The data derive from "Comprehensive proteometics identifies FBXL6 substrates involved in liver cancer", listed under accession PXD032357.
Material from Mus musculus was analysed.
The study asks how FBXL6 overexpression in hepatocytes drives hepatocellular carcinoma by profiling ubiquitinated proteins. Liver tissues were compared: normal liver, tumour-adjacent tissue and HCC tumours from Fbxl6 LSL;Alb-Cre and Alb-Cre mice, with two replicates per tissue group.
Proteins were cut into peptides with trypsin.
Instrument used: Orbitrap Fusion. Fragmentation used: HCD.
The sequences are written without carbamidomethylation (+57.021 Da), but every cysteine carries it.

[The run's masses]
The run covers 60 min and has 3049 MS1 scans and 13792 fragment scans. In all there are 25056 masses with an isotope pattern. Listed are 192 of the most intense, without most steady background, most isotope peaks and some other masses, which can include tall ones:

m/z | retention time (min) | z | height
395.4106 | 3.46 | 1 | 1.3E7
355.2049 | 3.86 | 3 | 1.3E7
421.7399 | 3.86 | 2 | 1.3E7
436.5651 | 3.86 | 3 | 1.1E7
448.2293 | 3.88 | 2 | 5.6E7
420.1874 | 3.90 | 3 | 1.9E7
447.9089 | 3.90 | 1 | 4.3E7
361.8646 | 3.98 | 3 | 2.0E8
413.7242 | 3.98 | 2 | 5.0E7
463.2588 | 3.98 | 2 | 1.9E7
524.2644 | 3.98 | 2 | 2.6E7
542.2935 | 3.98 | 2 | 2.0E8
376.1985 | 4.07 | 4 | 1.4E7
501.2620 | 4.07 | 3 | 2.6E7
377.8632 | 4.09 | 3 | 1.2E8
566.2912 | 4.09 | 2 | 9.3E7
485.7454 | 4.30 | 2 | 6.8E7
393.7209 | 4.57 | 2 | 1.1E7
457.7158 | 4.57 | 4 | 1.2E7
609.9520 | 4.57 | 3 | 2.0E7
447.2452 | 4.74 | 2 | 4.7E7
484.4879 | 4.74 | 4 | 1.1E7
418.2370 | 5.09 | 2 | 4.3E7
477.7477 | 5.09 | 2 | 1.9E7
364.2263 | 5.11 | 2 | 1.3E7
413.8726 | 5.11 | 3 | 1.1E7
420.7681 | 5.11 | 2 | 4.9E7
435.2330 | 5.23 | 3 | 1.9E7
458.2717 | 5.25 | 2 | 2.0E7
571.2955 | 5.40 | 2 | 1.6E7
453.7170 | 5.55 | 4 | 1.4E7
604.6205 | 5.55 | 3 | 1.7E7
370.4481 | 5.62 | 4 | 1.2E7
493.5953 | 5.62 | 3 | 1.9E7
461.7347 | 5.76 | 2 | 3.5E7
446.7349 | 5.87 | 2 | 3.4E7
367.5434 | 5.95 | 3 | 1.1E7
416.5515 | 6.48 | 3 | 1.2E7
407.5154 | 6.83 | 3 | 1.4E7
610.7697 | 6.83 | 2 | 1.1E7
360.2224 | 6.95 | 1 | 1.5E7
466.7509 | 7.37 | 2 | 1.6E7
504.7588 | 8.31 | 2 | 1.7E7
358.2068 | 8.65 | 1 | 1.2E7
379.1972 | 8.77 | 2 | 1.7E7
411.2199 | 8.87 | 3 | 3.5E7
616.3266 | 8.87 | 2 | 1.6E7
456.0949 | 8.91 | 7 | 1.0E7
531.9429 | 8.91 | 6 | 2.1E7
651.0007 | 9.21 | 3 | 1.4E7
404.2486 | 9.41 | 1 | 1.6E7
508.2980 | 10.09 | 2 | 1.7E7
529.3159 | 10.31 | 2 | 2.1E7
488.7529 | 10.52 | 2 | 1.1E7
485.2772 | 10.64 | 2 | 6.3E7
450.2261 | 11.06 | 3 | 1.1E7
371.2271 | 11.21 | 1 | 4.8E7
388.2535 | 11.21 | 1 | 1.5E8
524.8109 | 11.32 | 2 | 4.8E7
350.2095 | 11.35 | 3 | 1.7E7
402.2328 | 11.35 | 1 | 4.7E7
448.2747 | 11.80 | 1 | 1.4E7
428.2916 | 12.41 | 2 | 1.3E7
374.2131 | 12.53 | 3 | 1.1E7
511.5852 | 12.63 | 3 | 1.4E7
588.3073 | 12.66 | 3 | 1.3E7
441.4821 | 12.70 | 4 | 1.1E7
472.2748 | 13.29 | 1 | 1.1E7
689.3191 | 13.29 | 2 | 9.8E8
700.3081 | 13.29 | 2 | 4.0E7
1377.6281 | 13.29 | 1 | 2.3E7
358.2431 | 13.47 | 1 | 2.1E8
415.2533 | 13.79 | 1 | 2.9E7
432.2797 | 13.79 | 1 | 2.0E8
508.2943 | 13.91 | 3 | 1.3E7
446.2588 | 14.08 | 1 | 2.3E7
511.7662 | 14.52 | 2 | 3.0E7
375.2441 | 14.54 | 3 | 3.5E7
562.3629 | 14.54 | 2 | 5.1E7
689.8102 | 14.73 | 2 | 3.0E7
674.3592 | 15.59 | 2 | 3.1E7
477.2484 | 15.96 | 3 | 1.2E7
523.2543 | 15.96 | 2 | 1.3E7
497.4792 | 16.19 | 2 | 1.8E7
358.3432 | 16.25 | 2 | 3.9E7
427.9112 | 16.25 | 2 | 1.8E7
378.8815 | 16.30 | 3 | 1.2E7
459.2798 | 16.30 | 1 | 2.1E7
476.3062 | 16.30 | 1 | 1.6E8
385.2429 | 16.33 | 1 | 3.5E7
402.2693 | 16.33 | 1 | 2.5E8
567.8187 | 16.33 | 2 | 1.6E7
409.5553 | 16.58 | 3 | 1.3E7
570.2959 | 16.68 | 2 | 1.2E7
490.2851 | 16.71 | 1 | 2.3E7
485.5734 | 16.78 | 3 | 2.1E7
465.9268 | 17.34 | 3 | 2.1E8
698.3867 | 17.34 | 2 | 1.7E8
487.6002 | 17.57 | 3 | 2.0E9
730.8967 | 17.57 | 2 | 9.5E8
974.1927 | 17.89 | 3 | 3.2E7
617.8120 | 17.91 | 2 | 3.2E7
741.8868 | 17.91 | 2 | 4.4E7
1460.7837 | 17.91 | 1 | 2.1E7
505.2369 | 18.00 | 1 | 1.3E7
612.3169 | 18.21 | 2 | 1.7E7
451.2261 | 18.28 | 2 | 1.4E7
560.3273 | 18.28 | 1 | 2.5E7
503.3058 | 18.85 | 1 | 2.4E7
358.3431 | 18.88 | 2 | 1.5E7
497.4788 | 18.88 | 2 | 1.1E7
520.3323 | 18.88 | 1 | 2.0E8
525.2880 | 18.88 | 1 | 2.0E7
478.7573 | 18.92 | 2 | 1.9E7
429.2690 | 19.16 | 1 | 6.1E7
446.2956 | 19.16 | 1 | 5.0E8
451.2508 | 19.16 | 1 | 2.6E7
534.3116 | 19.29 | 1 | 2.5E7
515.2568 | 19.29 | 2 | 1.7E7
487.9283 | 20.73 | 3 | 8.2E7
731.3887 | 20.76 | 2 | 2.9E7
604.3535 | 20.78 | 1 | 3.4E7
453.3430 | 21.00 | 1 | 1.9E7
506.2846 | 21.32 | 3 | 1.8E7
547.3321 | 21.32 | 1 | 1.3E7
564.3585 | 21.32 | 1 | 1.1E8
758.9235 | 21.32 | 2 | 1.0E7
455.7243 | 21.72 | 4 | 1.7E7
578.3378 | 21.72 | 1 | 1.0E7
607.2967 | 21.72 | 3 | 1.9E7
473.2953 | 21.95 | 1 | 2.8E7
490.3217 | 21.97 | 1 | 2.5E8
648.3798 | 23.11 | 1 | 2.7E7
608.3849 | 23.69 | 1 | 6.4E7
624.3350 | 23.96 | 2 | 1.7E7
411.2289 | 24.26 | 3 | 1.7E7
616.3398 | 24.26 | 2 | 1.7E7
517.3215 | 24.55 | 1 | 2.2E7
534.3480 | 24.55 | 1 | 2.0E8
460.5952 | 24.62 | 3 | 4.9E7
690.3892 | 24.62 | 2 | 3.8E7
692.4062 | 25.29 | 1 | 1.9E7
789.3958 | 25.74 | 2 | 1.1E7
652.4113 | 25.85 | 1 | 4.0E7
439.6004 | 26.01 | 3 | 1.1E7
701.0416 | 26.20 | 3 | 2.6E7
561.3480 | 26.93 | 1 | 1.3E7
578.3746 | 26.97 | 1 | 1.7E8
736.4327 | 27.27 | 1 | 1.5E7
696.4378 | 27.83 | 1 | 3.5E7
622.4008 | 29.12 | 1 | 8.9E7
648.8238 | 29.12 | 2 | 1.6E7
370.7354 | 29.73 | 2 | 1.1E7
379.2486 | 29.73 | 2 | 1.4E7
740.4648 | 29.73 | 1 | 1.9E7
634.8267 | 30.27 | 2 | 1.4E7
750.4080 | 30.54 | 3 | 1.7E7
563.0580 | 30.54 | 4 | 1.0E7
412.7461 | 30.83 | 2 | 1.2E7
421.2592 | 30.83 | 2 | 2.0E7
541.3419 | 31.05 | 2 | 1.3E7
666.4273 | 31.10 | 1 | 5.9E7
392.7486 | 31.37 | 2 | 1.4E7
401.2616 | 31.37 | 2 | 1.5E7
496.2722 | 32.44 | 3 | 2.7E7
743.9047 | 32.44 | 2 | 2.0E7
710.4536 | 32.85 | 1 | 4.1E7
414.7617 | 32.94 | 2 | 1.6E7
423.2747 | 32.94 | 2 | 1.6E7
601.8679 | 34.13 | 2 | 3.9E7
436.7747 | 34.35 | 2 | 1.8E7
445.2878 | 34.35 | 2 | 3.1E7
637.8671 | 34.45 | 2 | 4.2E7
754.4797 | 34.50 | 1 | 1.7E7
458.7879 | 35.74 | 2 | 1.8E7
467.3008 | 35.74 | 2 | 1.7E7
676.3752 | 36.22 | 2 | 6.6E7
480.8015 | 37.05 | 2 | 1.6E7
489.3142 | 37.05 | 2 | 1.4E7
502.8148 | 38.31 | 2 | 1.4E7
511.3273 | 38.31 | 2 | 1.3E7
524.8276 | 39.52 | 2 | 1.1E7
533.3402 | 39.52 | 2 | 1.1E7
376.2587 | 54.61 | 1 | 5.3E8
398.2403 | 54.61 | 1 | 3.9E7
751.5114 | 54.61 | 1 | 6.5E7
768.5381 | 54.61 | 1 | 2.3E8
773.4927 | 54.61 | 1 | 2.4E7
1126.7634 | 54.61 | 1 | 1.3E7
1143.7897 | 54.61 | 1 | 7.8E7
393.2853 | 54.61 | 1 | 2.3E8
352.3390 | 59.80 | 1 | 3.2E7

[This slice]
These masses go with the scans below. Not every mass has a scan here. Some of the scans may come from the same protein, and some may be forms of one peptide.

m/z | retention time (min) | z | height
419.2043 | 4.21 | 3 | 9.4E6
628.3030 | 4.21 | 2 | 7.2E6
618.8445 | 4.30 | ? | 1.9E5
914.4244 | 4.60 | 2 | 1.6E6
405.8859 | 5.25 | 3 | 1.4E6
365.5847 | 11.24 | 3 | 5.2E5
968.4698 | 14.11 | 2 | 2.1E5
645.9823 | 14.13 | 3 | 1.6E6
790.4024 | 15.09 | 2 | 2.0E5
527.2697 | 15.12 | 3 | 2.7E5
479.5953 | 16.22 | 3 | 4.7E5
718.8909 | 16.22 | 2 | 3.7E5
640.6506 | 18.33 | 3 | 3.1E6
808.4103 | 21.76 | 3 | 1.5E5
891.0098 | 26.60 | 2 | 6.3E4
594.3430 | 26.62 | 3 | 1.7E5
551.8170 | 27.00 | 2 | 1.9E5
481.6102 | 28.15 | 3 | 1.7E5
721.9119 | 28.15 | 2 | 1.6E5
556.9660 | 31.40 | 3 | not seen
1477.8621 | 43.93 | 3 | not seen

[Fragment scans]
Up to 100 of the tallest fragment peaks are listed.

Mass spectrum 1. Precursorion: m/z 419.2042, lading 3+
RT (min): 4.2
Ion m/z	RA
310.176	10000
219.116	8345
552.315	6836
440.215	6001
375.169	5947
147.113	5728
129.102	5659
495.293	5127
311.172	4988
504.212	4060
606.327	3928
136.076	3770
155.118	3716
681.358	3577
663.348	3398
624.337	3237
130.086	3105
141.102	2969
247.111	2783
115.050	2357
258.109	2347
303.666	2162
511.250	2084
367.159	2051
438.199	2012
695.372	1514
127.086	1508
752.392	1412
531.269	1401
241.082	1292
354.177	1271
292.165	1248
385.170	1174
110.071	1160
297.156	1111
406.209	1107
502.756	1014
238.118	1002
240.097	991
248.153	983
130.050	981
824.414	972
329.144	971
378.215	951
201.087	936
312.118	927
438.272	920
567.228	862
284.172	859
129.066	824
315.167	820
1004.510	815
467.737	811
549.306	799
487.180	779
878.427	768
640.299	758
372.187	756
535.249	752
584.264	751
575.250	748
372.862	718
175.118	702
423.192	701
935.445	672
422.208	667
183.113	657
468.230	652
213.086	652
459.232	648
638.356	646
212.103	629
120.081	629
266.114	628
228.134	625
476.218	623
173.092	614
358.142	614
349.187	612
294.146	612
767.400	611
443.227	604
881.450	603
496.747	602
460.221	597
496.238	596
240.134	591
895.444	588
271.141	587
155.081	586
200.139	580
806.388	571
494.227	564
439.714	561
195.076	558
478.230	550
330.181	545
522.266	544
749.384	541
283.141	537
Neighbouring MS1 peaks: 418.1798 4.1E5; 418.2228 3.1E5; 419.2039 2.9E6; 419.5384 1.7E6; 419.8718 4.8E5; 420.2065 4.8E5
Annotated peaks:
  129.102 y1-H2O
  130.086 y1-NH3
  136.076 immonium Y
  147.113 y1
  183.113 b2-CH4SO
  219.116 a2
  247.111 b2
  292.165 y2-H2O
  310.176 y2
  311.172 b3-CH4SO
  329.144 internal QEA
  358.142 b3-NH3
  375.169 b3
  440.215 b4-CH4SO
  443.227 internal AEK(+114.04)
  476.218 a4
  504.212 b4
  511.250 b5-CH4SO
  535.249 internal EK(+114.04)Y
  552.315 y3
  575.250 b5
  663.348 y4-H2O
  681.358 y4
  752.392 y5
Proposed sequence: M(+15.99)VQEAEK(+114.04)YK, 99%
Source protein: Heat shock cognate 71 kDa protein (Hspa8, P63017)

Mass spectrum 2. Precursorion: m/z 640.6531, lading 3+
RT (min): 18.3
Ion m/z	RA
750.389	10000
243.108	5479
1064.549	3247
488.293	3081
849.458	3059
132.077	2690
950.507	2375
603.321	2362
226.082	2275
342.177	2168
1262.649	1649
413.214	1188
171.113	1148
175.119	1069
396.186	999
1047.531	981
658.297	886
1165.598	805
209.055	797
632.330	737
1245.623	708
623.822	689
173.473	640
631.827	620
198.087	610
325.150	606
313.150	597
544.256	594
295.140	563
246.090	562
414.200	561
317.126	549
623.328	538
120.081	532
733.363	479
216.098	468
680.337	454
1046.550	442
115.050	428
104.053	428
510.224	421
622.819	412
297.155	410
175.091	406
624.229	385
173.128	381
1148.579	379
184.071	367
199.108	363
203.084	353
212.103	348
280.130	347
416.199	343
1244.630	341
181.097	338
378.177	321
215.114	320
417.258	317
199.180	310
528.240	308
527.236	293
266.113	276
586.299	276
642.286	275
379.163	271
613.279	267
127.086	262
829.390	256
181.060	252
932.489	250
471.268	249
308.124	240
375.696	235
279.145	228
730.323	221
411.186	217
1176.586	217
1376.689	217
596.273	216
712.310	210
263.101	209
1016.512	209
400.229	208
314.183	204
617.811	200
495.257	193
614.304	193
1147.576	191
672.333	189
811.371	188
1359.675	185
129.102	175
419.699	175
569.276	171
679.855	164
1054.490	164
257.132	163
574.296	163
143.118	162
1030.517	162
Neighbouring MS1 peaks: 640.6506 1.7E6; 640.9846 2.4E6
Annotated peaks:
  104.053 immonium M
  120.081 immonium F
  143.118 internal VA-CO
  171.113 internal VA
  175.091 internal AM-CO
  175.119 y1
  181.097 internal PT-H2O
  198.087 internal TN-H2O
  199.108 internal PT
  203.084 internal AM
  212.103 internal NP
  215.114 a2
  216.098 internal TN
  226.082 b2-NH3
  243.108 b2
  246.090 internal MN
  263.101 internal FD
  295.140 internal NPT-H2O
  313.150 internal NPT
  314.183 a3
  317.126 internal AMN
  325.150 b3-NH3
  342.177 b3
  375.696 y5++
  396.186 b4-NH3
  400.229 y2-NH3
  413.214 b4
  414.200 internal PTNT
  416.199 internal VAMN
  417.258 y2
  471.268 y3-NH3
  488.293 y3
  544.256 b5
  574.296 y9-H2O++
  586.299 y4-NH3
  603.321 y4
  622.819 y10-H2O++
  631.827 y10++
  632.330 y10++ isotope
  658.297 b6
  680.337 y11-NH3++
  733.363 y5-NH3
  750.389 y5
  849.458 y6
  932.489 y7-H2O
  950.507 y7
  1064.549 y8
  1147.576 y9-H2O
  1165.598 y9
  1244.630 y10-H2O
  1245.623 y10-NH3
  1262.649 y10
  1359.675 y11-NH3
  1376.689 y11
Proposed sequence: NQVAMNPTNTVFDAK(+114.04)R, 99%
Source protein: Heat shock cognate 71 kDa protein (Hspa8, P63017)

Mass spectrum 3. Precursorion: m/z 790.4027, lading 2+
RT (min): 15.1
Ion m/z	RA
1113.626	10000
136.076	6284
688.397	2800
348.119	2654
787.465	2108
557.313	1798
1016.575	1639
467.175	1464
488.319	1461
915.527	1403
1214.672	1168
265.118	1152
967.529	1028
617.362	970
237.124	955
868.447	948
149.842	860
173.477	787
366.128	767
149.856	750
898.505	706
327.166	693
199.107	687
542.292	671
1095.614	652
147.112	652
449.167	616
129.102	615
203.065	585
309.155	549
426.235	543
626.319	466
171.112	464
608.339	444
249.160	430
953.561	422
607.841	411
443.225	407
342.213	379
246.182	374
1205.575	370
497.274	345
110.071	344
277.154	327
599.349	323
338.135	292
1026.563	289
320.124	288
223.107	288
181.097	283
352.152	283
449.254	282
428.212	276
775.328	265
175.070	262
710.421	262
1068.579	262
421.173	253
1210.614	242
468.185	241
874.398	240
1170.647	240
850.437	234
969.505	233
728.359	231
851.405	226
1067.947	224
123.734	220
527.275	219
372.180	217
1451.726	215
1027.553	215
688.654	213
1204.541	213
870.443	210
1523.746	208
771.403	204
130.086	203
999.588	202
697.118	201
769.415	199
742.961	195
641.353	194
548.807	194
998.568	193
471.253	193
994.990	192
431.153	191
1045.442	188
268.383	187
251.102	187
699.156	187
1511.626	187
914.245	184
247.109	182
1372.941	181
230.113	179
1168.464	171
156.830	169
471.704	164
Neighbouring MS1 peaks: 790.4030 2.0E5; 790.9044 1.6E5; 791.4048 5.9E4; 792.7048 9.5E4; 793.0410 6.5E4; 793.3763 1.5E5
Annotated peaks:
  129.102 y1-H2O
  130.086 y1-NH3
  136.076 immonium Y
  147.112 y1
  171.112 internal VA
  175.070 a2
  181.097 internal TP-H2O
  199.107 internal TP
  203.065 b2
  223.107 internal SY-CO
  230.113 internal TQ
  237.124 internal YT-CO
  246.182 y2
  247.109 internal YT-H2O
  251.102 internal SY
  265.118 internal YT
  309.155 internal PTQ-H2O
  327.166 internal PTQ
  338.135 a3
  342.213 internal K(+114.04)V
  348.119 b3-H2O
  352.152 internal SYT
  366.128 b3
  426.235 internal PTQV
  428.212 internal TPTQ
  443.225 internal AEK(+114.04)
  449.167 b4-H2O
  449.254 y7-H2O++
  467.175 b4
  471.253 internal EK(+114.04)V
  488.319 y3
  497.274 internal PTQVA
  542.292 internal VAEK(+114.04)
  548.807 y9-NH3++
  557.313 y9++
  599.349 y4-H2O
  607.841 y10++
  608.339 y10++ isotope
  617.362 y4
  688.397 y5
  775.328 b7-H2O
  787.465 y6
  874.398 b8-H2O
  898.505 y7-NH3
  915.527 y7
  998.568 y8-H2O
  1016.575 y8
  1095.614 y9-H2O
  1113.626 y9
  1214.672 y10
Proposed sequence: DSYTPTQVAEK(+114.04)VK, 99%
Source protein: Glutamine-dependent NAD(+) synthetase (Nadsyn1, Q711T7)

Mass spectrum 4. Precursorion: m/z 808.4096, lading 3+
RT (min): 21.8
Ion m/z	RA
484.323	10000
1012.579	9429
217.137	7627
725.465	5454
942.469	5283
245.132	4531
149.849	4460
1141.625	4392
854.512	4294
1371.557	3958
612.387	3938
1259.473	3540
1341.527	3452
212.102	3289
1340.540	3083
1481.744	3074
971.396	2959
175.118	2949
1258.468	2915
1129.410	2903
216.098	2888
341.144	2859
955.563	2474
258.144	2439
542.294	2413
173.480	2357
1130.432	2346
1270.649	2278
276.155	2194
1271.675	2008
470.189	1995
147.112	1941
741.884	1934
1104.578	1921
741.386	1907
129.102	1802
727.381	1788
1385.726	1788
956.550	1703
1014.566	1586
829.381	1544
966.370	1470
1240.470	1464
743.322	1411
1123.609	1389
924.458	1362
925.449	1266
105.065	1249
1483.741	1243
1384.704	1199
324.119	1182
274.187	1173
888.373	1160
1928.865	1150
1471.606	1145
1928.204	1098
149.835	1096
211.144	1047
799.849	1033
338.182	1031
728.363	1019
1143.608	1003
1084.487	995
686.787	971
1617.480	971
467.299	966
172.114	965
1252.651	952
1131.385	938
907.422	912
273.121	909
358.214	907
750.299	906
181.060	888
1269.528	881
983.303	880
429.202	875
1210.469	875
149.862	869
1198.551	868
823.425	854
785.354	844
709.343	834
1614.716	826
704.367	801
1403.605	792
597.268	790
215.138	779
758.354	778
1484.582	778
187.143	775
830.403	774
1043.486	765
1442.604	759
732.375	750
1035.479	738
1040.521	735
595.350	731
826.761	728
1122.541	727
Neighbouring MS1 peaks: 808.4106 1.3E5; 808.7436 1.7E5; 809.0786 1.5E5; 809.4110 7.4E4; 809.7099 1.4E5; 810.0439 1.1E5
Annotated peaks:
  175.118 y1
  216.098 b2
  273.121 b3
  274.187 y2
  341.144 internal PNE
  467.299 y4-NH3
  470.189 internal PNEE
  484.323 y4
  542.294 internal K(+114.04)DAL
  595.350 y5-NH3
  612.387 y5
  725.465 y6
  732.375 y13-H2O++
  741.386 y13++
  741.884 y13++ isotope
  758.354 b6
  785.354 b14++
  829.381 b7
  854.512 y7
  924.458 b8-H2O
  925.449 b8-NH3
  942.469 b8
  955.563 y8
  1012.579 y9
  1104.578 y19++
  1123.609 y10-H2O
  1141.625 y10
  1252.651 y11-H2O
  1270.649 y11
  1384.704 y12
  1481.744 y13
Proposed sequence: SQGQK(+114.04)DALPNEEGTELQPIVR, 99%
Source protein: Choline transporter-like protein 3 (Slc44a3, Q921V7)

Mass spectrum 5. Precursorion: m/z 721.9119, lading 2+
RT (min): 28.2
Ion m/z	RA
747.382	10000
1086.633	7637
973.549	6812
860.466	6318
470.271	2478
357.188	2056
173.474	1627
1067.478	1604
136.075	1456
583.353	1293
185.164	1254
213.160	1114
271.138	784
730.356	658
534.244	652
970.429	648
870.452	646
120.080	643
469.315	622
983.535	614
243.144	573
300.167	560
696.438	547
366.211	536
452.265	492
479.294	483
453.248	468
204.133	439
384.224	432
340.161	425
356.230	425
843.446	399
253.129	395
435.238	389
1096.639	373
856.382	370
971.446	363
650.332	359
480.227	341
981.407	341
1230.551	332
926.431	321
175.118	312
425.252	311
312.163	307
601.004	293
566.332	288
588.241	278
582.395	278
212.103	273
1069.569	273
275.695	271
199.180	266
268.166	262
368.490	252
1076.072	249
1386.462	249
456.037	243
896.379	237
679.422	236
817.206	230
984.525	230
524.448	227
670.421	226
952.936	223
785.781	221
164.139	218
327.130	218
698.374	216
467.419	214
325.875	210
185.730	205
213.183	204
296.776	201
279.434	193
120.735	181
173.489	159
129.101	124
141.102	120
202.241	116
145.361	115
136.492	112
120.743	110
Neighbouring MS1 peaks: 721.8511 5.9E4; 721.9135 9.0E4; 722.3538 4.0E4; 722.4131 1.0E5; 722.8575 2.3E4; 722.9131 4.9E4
Annotated peaks:
  175.118 y1
  268.166 internal LPG
  340.161 b2-NH3
  356.230 internal K(+114.04)L
  357.188 b2
  452.265 b3-H2O
  453.248 b3-NH3
  469.315 internal K(+114.04)LI
  470.271 b3
  480.227 y4
  566.332 b4-NH3
  582.395 internal K(+114.04)LIL
  583.353 b4
  650.332 y6
  679.422 b5-NH3
  696.438 b5
  730.356 y7-NH3
  747.382 y7
  843.446 y8-NH3
  860.466 y8
  973.549 y9
  1086.633 y10
Proposed sequence: NK(+114.04)LILPGLMSSR, 99%
Source protein: a variant or close relative of Methanethiol oxidase (Selenbp1, P17563)

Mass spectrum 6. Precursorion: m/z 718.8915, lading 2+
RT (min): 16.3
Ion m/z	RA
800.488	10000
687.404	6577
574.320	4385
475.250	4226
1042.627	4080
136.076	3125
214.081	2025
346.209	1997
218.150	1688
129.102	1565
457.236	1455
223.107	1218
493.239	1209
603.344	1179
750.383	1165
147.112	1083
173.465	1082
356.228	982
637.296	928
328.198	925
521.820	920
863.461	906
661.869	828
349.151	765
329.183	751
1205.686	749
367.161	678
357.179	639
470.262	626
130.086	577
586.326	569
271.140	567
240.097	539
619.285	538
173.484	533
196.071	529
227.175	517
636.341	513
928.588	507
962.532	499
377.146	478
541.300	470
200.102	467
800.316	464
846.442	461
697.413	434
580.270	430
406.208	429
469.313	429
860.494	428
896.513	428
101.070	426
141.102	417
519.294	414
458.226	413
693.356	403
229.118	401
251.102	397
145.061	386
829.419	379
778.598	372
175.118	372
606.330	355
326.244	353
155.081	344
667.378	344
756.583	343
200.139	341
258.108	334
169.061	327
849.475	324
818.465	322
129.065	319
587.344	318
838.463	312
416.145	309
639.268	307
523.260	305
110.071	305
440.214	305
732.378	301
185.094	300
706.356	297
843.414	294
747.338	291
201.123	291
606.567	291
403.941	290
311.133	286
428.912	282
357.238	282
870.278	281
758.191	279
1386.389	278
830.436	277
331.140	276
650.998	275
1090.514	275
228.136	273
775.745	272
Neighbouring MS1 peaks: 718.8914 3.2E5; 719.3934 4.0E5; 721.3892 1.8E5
Annotated peaks:
  101.070 immonium Q
  129.102 y1-H2O
  130.086 y1-NH3
  136.076 immonium Y
  145.061 b2
  147.112 y1
  200.102 internal QA
  200.139 y2-H2O
  201.123 y2-NH3
  214.081 b3-H2O
  218.150 y2
  223.107 internal SY-CO
  227.175 internal LL
  229.118 internal VE
  240.097 internal EQ-H2O
  251.102 internal SY
  258.108 internal EQ
  326.244 internal LLV
  328.198 y3-H2O
  329.183 y3-NH3
  346.209 y3
  356.228 internal K(+114.04)L
  357.179 internal VEQ
  377.146 b4-H2O
  406.208 internal YK(+114.04)
  457.236 y4-H2O
  458.226 y4-NH3
  469.313 internal K(+114.04)LL
  470.262 internal LVEQ
  475.250 y4
  493.239 internal SYK(+114.04)
  519.294 internal YK(+114.04)L
  521.820 y8++
  574.320 y5
  580.270 internal SSYK(+114.04)
  603.344 y9++
  619.285 b5-H2O
  637.296 b5
  687.404 y6
  732.378 b6-H2O
  750.383 b6
  800.488 y7
  846.442 b7-NH3
  863.461 b7
  962.532 b8
  1042.627 y8
  1205.686 y9
Proposed sequence: GSSYK(+114.04)LLVEQAK, 99%
Source protein: Dual E2 ubiquitin-conjugating enzyme/E3 ubiquitin-protein ligase BIRC6 (Birc6, O88738)

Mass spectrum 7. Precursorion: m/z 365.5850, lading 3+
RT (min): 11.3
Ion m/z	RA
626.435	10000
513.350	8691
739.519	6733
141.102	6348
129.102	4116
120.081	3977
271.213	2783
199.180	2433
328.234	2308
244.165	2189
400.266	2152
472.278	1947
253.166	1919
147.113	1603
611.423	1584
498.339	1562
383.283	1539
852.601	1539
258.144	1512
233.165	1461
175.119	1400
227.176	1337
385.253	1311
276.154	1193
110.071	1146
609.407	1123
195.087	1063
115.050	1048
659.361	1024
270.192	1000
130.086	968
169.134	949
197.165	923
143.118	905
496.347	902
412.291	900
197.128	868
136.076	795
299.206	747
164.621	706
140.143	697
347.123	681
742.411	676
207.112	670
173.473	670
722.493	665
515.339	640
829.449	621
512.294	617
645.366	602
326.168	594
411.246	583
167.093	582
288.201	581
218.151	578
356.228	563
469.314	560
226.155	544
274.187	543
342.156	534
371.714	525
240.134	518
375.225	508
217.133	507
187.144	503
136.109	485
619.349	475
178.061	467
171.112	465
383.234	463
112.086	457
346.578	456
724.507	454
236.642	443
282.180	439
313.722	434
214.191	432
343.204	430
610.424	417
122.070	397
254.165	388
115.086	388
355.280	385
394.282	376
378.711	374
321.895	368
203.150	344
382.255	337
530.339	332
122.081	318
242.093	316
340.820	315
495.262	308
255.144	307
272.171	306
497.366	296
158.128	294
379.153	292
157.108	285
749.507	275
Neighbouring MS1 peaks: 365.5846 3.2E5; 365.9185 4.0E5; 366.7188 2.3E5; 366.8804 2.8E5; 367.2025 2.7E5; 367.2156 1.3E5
Annotated peaks:
  112.086 immonium R-NH3
  129.102 y1-H2O
  130.086 y1-NH3
  147.113 y1
  226.155 b3-H2O++
  244.165 y2
  313.722 y5++
  328.234 a2
  356.228 b2
  382.255 y3-H2O
  400.266 y3
  469.314 b3
  513.350 y4
  609.407 y5-NH3
  626.435 y5
  722.493 y6-NH3
  739.519 y6
  852.601 y7
Proposed sequence: K(+114.04)ILLIRPK, 99%
Source protein: Glutamine-dependent NAD(+) synthetase (Nadsyn1, Q711T7)

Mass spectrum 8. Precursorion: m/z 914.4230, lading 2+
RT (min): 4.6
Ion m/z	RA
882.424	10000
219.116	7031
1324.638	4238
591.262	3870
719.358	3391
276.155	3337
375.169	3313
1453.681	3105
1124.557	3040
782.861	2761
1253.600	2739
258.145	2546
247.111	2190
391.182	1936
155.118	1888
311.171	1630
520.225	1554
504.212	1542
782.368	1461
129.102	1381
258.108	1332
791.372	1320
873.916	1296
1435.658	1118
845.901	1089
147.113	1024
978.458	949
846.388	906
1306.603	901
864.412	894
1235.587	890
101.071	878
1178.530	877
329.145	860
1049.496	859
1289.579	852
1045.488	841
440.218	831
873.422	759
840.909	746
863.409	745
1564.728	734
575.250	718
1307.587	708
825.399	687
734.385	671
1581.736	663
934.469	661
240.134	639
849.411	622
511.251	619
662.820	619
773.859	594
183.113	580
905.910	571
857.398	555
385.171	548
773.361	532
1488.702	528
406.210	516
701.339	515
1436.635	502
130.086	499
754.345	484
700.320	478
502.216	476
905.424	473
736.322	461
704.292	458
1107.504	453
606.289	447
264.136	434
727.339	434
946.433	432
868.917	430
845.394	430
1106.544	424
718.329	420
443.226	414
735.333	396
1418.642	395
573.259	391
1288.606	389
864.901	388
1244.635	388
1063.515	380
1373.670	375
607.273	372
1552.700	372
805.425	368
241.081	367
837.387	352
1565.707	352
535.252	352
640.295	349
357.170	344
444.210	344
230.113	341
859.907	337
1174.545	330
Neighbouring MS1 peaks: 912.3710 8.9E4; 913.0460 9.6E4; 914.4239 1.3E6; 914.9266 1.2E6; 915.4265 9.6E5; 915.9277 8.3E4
Compared with scan 1, the neutral mass is about 572.24 Da heavier. Recurring here: that scan's b2, b3, b4, b5 and y1. Moved by the same mass: that scan's y2 to 882.424 (y7 here), y3 to 1124.557 (y8 here), y4 to 1253.600 (y9 here), y5 to 1324.638 (y10 here).
Annotated peaks:
  101.071 immonium Q
  129.102 y1-H2O
  130.086 y1-NH3
  147.113 y1
  183.113 b2-CH4SO
  219.116 a2
  230.113 internal QE-CO
  247.111 b2
  258.108 internal QE
  258.145 y2-H2O
  276.155 y2
  311.171 b3-CH4SO
  329.145 internal QEA
  375.169 b3
  391.182 y3
  406.210 internal K(+114.04)Y
  443.226 internal AEK(+114.04)
  444.210 internal KAED
  502.216 y4-H2O
  504.212 b4
  511.251 b5-CH4SO
  520.225 y4
  535.252 internal EK(+114.04)Y
  575.250 b5
  591.262 y5
  606.289 internal AEK(+114.04)Y
  640.295 b6-CH4SO
  662.820 y10++
  701.339 y6-H2O
  704.292 b6
  719.358 y6
  727.339 y11++
  782.368 y12-H2O++
  782.861 y12-NH3++
  791.372 y12++
  840.909 y13++
  864.412 y7-H2O
  882.424 y7
  905.424 parent-H2O++
  905.910 parent-NH3++
  946.433 b7
  1045.488 b8-CH4SO
  1106.544 y8-H2O
  1124.557 y8
  1235.587 y9-H2O
  1253.600 y9
  1324.638 y10
  1373.670 b11-CH4SO
  1435.658 y11-H2O
  1453.681 y11
  1488.702 b12-CH4SO
  1552.700 b12
  1581.736 y12
Proposed sequence: M(+15.99)VQEAEK(+114.04)YKAEDEK, 99%
Source protein: Heat shock cognate 71 kDa protein (Hspa8, P63017)

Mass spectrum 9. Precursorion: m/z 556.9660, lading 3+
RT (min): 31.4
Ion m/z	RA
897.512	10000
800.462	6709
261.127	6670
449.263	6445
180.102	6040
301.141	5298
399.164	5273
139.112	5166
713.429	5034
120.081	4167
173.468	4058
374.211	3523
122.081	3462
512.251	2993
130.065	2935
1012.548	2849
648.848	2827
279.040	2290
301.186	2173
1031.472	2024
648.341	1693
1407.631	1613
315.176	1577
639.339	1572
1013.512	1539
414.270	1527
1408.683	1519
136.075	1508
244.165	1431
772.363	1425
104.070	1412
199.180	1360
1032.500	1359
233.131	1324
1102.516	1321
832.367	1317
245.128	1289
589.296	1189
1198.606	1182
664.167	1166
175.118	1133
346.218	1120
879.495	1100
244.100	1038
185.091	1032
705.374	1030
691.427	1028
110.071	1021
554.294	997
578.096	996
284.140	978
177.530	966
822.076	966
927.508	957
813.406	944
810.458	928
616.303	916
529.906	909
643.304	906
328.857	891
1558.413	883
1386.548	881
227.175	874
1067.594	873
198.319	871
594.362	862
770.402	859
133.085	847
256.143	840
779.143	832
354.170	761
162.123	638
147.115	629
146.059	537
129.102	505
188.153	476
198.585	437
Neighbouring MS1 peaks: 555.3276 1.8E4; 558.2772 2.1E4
Annotated peaks:
  129.102 y1-H2O
  147.115 y1
  233.131 a2
  244.165 y2
  261.127 b2
  301.186 y3
  346.218 a3
  374.211 b3
  399.164 internal PWD
  414.270 y4
  449.263 y8++
  512.251 internal LPWD
  639.339 b5-H2O
  648.341 y11++
  713.429 y6
  772.363 b6
  800.462 y7
  879.495 y8-H2O
  897.512 y8
  1012.548 y9
  1198.606 y10
  1408.683 b12-NH3
Proposed sequence: IM(+15.99)LPWDPSGK(+114.04)IGPK, 99%
Source protein: Small ribosomal subunit protein uS3 (Rps3, P62908)

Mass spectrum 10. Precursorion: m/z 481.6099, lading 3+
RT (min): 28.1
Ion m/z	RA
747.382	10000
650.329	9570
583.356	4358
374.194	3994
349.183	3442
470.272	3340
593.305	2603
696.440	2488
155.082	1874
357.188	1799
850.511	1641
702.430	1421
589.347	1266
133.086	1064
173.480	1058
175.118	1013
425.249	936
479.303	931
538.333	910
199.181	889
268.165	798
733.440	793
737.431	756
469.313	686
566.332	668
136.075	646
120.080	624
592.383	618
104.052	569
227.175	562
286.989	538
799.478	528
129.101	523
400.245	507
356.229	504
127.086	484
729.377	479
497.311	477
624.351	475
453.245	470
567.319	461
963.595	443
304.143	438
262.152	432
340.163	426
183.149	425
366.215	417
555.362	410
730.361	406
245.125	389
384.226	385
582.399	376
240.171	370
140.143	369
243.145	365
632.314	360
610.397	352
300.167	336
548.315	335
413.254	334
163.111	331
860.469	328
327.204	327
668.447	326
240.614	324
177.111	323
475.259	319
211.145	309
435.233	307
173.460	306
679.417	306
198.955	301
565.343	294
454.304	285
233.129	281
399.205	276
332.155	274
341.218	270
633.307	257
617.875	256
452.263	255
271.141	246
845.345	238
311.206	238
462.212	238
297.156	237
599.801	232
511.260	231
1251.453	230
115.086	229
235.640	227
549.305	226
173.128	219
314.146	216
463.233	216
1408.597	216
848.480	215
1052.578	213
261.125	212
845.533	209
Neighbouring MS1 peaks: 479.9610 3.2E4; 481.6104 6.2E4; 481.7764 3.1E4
The same neutral mass as scan 5, at another charge and at about the same time. Shared peaks include that scan's b2, b3, b4, b5, y1, y6, y7 and y8.
Annotated peaks:
  104.052 immonium M
  127.086 internal PG-CO
  155.082 internal PG
  175.118 y1
  183.149 internal LP-CO
  199.181 internal LI-CO
  211.145 internal LP
  227.175 internal LI
  235.640 b3++
  240.614 y4++
  245.125 y2-NH3
  262.152 y2
  268.165 internal LPG
  297.156 y5++
  332.155 y3-NH3
  340.163 b2-NH3
  349.183 y3
  356.229 internal K(+114.04)L
  357.188 b2
  374.194 y7++
  399.205 internal PGLM
  452.263 b3-H2O
  453.245 b3-NH3
  462.212 y4-H2O
  469.313 internal K(+114.04)LI
  470.272 b3
  555.362 a4
  565.343 b4-H2O
  566.332 b4-NH3
  582.399 internal K(+114.04)LIL
  583.356 b4
  593.305 y5
  632.314 y6-H2O
  633.307 y6-NH3
  650.329 y6
  668.447 a5
  679.417 b5-NH3
  696.440 b5
  729.377 y7-H2O
  730.361 y7-NH3
  747.382 y7
  850.511 b7
  860.469 y8
  963.595 b8
Proposed sequence: NK(+114.04)LILPGLMSSR, 99%
Source protein: a variant or close relative of Methanethiol oxidase (Selenbp1, P17563)

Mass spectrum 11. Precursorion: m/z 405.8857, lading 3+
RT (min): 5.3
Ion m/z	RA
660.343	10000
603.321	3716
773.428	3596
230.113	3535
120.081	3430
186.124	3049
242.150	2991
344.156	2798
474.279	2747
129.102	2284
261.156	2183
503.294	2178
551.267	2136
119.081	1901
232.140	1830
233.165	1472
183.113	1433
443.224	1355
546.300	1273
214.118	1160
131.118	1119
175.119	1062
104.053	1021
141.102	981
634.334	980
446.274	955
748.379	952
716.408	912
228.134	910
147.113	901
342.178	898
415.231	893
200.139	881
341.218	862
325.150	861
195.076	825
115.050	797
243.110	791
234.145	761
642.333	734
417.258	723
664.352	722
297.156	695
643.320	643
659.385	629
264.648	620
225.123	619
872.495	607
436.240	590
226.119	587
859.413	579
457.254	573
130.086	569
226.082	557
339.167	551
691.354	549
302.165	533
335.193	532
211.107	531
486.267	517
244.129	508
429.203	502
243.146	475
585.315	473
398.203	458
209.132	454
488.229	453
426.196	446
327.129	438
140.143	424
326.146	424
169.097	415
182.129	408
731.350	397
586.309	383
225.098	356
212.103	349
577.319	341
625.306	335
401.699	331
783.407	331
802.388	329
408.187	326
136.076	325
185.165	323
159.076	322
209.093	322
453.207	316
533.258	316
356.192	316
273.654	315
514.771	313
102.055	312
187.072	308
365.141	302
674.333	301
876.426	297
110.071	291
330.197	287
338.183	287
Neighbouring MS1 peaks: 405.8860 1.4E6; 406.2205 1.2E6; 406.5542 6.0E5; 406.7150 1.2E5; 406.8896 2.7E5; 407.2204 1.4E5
Annotated peaks:
  102.055 immonium E
  175.119 y1
  212.103 b2-H2O
  230.113 b2
  232.140 y2
  302.165 y4++
  326.146 b3-H2O
  327.129 b3-NH3
  342.178 internal QNV
  344.156 b3
  415.231 a4
  426.196 b4-NH3
  443.224 b4
  457.254 y3-NH3
  474.279 y3
  585.315 y4-H2O
  603.321 y4
  642.333 y5-H2O
  643.320 y5-NH3
  660.343 y5
  773.428 y6
  872.495 y7
Proposed sequence: TQNVLGEK(+114.04)GR, 99%
Source protein: Small ribosomal subunit protein uS3 (Rps3, P62908)

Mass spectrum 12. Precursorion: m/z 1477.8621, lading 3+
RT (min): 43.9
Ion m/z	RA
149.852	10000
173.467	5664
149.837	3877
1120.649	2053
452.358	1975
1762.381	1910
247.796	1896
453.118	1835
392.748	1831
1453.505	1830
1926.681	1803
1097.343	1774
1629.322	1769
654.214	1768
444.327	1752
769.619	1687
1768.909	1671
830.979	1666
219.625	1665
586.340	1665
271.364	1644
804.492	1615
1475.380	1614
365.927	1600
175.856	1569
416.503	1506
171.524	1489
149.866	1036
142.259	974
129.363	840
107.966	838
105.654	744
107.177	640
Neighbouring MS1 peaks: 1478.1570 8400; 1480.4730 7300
Annotated peaks: -
Proposed sequence: unidentified

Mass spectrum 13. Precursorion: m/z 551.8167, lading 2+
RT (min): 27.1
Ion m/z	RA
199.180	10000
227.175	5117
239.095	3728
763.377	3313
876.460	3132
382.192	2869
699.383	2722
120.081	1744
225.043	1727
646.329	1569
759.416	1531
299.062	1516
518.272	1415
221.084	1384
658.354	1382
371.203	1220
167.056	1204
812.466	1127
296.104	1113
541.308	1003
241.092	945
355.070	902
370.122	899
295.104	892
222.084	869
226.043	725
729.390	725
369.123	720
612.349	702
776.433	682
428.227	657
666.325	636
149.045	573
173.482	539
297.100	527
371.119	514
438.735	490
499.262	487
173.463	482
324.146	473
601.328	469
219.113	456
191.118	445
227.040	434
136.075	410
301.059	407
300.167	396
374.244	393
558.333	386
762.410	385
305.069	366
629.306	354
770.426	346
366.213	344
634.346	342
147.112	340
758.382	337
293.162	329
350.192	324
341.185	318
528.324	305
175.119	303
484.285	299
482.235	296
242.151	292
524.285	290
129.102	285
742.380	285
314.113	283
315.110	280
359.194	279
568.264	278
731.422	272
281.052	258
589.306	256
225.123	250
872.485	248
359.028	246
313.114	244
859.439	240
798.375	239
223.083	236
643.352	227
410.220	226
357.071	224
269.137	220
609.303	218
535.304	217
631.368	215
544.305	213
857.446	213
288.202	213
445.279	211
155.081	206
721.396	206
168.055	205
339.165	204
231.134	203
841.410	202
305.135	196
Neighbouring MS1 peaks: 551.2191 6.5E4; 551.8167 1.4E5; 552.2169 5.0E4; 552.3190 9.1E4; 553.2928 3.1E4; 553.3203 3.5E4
Annotated peaks:
  175.119 y1
  199.180 a2
  227.175 b2
  350.192 y7-CH4SO++
  382.192 y7++
  438.735 y8++
  609.303 y5
  666.325 y6
  699.383 y7-CH4SO
  763.377 y7
  812.466 y8-CH4SO
  859.439 y8-NH3
  876.460 y8
Proposed sequence: LILPGLM(+15.99)SSR, 95%
Source protein: a variant or close relative of Methanethiol oxidase (Selenbp1, P17563)

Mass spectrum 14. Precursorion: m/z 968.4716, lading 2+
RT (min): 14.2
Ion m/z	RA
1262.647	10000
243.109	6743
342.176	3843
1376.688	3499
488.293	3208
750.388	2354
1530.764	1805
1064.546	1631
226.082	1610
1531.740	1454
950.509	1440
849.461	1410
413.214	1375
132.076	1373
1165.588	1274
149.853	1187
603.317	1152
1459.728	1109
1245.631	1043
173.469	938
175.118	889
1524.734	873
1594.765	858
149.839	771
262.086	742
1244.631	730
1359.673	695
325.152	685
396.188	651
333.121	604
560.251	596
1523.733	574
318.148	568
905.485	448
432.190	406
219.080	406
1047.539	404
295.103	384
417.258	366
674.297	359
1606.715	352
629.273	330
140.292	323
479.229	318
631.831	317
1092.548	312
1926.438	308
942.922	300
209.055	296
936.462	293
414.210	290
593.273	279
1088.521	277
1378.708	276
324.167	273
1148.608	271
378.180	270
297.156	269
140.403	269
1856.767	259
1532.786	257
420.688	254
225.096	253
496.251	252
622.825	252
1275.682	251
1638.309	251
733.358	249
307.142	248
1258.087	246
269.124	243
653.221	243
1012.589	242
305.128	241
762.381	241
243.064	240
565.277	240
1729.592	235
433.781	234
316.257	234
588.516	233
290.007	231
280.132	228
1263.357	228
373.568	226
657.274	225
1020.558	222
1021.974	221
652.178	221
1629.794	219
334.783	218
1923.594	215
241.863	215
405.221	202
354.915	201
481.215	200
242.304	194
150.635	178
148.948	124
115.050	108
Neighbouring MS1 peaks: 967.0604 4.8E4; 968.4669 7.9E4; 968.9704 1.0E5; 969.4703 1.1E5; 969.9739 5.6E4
Against scan 2, the neutral mass is about 15.99 Da heavier. The peaks in common include scan 2's y5, y6, y7, y8, y9, y10, y10++ and y11. Shifted by that mass: that scan's b5 to 560.251, b6 to 674.297.
Annotated peaks:
  175.118 y1
  219.080 internal AM(+15.99)
  225.096 b2-H2O
  226.082 b2-NH3
  243.109 b2
  262.086 internal M(+15.99)N
  318.148 internal VAM(+15.99)
  324.167 b3-H2O
  325.152 b3-NH3
  333.121 internal AM(+15.99)N
  342.176 b3
  396.188 b4-NH3
  413.214 b4
  417.258 y2
  432.190 internal VAM(+15.99)N
  488.293 y3
  496.251 b5-CH4SO
  560.251 b5
  603.317 y4
  622.825 y10-H2O++
  631.831 y10++
  657.274 b6-NH3
  674.297 b6
  733.358 y5-NH3
  750.388 y5
  849.461 y6
  950.509 y7
  1047.539 y8-NH3
  1064.546 y8
  1165.588 y9
  1244.631 y10-H2O
  1245.631 y10-NH3
  1262.647 y10
  1359.673 y11-NH3
  1376.688 y11
  1459.728 y12-CH4SO
  1523.733 y12
  1524.734 y12 isotope
  1530.764 y13-CH4SO
  1594.765 y13
Proposed sequence: NQVAM(+15.99)NPTNTVFDAK(+114.04)R, 99%
Source protein: Heat shock cognate 71 kDa protein (Hspa8, P63017)

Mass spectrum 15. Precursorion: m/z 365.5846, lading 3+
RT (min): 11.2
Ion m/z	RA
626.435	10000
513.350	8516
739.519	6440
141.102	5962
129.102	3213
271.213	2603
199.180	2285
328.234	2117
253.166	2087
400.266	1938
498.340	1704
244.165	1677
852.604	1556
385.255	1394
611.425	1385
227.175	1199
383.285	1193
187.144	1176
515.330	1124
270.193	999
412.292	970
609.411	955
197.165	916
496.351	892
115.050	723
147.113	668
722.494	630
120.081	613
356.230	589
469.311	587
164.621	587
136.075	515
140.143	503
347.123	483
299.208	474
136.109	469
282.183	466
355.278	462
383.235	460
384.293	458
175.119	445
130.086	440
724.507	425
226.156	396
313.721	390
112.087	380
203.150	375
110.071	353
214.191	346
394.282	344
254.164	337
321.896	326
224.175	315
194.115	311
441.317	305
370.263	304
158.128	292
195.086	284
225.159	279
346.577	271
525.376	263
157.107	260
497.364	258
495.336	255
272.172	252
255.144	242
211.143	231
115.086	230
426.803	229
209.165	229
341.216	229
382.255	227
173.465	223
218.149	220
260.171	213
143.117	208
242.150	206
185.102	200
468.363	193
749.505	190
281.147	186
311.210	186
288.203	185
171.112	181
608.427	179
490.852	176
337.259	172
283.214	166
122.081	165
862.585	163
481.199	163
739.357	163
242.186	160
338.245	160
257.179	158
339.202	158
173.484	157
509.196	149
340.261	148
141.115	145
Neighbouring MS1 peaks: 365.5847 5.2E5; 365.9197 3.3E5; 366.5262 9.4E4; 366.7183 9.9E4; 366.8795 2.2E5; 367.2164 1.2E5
The same precursor as scan 7 and at about the same time. The peaks in common include scan 7's y1, y2, y3, y4, y5, y5++, y6 and y7.
Annotated peaks:
  112.087 immonium R-NH3
  129.102 y1-H2O
  130.086 y1-NH3
  147.113 y1
  199.180 internal IL-CO
  226.156 b3-H2O++
  227.175 internal IL
  244.165 y2
  257.179 y4++
  270.193 internal IR
  313.721 y5++
  328.234 a2
  339.202 b2-NH3
  340.261 internal ILL
  356.230 b2
  370.263 y6++
  382.255 y3-H2O
  400.266 y3
  426.803 y7++
  441.317 a3
  469.311 b3
  495.336 y4-H2O
  513.350 y4
  609.411 y5-NH3
  626.435 y5
  722.494 y6-NH3
  739.519 y6
  852.604 y7
Proposed sequence: K(+114.04)ILLIRPK, 99%
Source protein: Glutamine-dependent NAD(+) synthetase (Nadsyn1, Q711T7)

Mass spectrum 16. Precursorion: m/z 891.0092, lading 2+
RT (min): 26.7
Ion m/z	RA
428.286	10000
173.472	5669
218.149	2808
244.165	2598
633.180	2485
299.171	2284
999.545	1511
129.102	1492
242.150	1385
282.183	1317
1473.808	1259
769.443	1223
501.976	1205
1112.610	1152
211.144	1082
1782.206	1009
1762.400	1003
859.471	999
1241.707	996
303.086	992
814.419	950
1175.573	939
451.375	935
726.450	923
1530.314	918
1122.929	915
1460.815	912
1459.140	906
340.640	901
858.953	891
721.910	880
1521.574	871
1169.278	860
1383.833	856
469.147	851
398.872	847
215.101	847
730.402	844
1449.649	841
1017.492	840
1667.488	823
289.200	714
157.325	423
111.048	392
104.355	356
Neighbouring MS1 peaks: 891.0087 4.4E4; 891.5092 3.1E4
Annotated peaks:
  129.102 y1-H2O
  218.149 y2
  242.150 b2
  282.183 internal AIP
  299.171 b3
  428.286 y4
  726.450 y7
  1241.707 y10
Proposed sequence: LQGIQK(+114.04)CINAIPLAK, 90%
Source protein: Apolipoprotein L 7a (Apol7a, B2RT54)

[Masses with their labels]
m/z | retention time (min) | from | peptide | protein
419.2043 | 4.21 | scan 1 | M(+15.99)VQEAEK(+114.04)YK | Hspa8
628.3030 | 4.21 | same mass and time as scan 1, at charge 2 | M(+15.99)VQEAEK(+114.04)YK | Hspa8
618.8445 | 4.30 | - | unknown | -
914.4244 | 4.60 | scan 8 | M(+15.99)VQEAEK(+114.04)YKAEDEK | Hspa8
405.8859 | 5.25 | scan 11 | TQNVLGEK(+114.04)GR | Rps3
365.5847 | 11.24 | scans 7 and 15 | K(+114.04)ILLIRPK | Nadsyn1
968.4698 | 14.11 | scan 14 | NQVAM(+15.99)NPTNTVFDAK(+114.04)R | Hspa8
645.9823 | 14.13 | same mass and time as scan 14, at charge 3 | NQVAM(+15.99)NPTNTVFDAK(+114.04)R | Hspa8
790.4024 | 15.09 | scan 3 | DSYTPTQVAEK(+114.04)VK | Nadsyn1
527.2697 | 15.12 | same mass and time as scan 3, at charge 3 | DSYTPTQVAEK(+114.04)VK | Nadsyn1
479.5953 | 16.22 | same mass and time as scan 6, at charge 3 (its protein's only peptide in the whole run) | GSSYK(+114.04)LLVEQAK | Birc6 (rests on one peptide)
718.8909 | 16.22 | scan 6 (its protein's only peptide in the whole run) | GSSYK(+114.04)LLVEQAK | Birc6 (rests on one peptide)
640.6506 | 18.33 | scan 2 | NQVAMNPTNTVFDAK(+114.04)R | Hspa8
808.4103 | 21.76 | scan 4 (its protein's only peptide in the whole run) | SQGQK(+114.04)DALPNEEGTELQPIVR | Slc44a3 (rests on one peptide)
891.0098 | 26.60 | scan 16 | LQGIQK(+114.04)CINAIPLAK | Apol7a
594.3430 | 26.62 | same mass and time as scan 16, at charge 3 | LQGIQK(+114.04)CINAIPLAK | Apol7a
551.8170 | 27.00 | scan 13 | LILPGLM(+15.99)SSR | a variant or close relative of Selenbp1
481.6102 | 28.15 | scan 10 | NK(+114.04)LILPGLMSSR | a variant or close relative of Selenbp1
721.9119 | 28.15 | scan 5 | NK(+114.04)LILPGLMSSR | a variant or close relative of Selenbp1
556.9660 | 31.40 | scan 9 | IM(+15.99)LPWDPSGK(+114.04)IGPK | Rps3
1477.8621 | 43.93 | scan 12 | unknown | -

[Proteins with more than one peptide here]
- Scans 1, 2, 8 and 14: 3 peptides of Heat shock cognate 71 kDa protein (Hspa8, P63017). These scans cover residues 57-72 and 518-531 of its 646 residues.
- Scans 3, 7 and 15: 2 peptides of Glutamine-dependent NAD(+) synthetase (Nadsyn1, Q711T7). These scans cover residues 107-114 and 625-637 of its 725 residues.
- Scans 5, 10 and 13: 2 peptides of Methanethiol oxidase (Selenbp1, P17563) or of its close relatives.
- Scans 9 and 11: 2 peptides of Small ribosomal subunit protein uS3 (Rps3, P62908). These scans cover residues 55-64 and 188-201 of its 243 residues.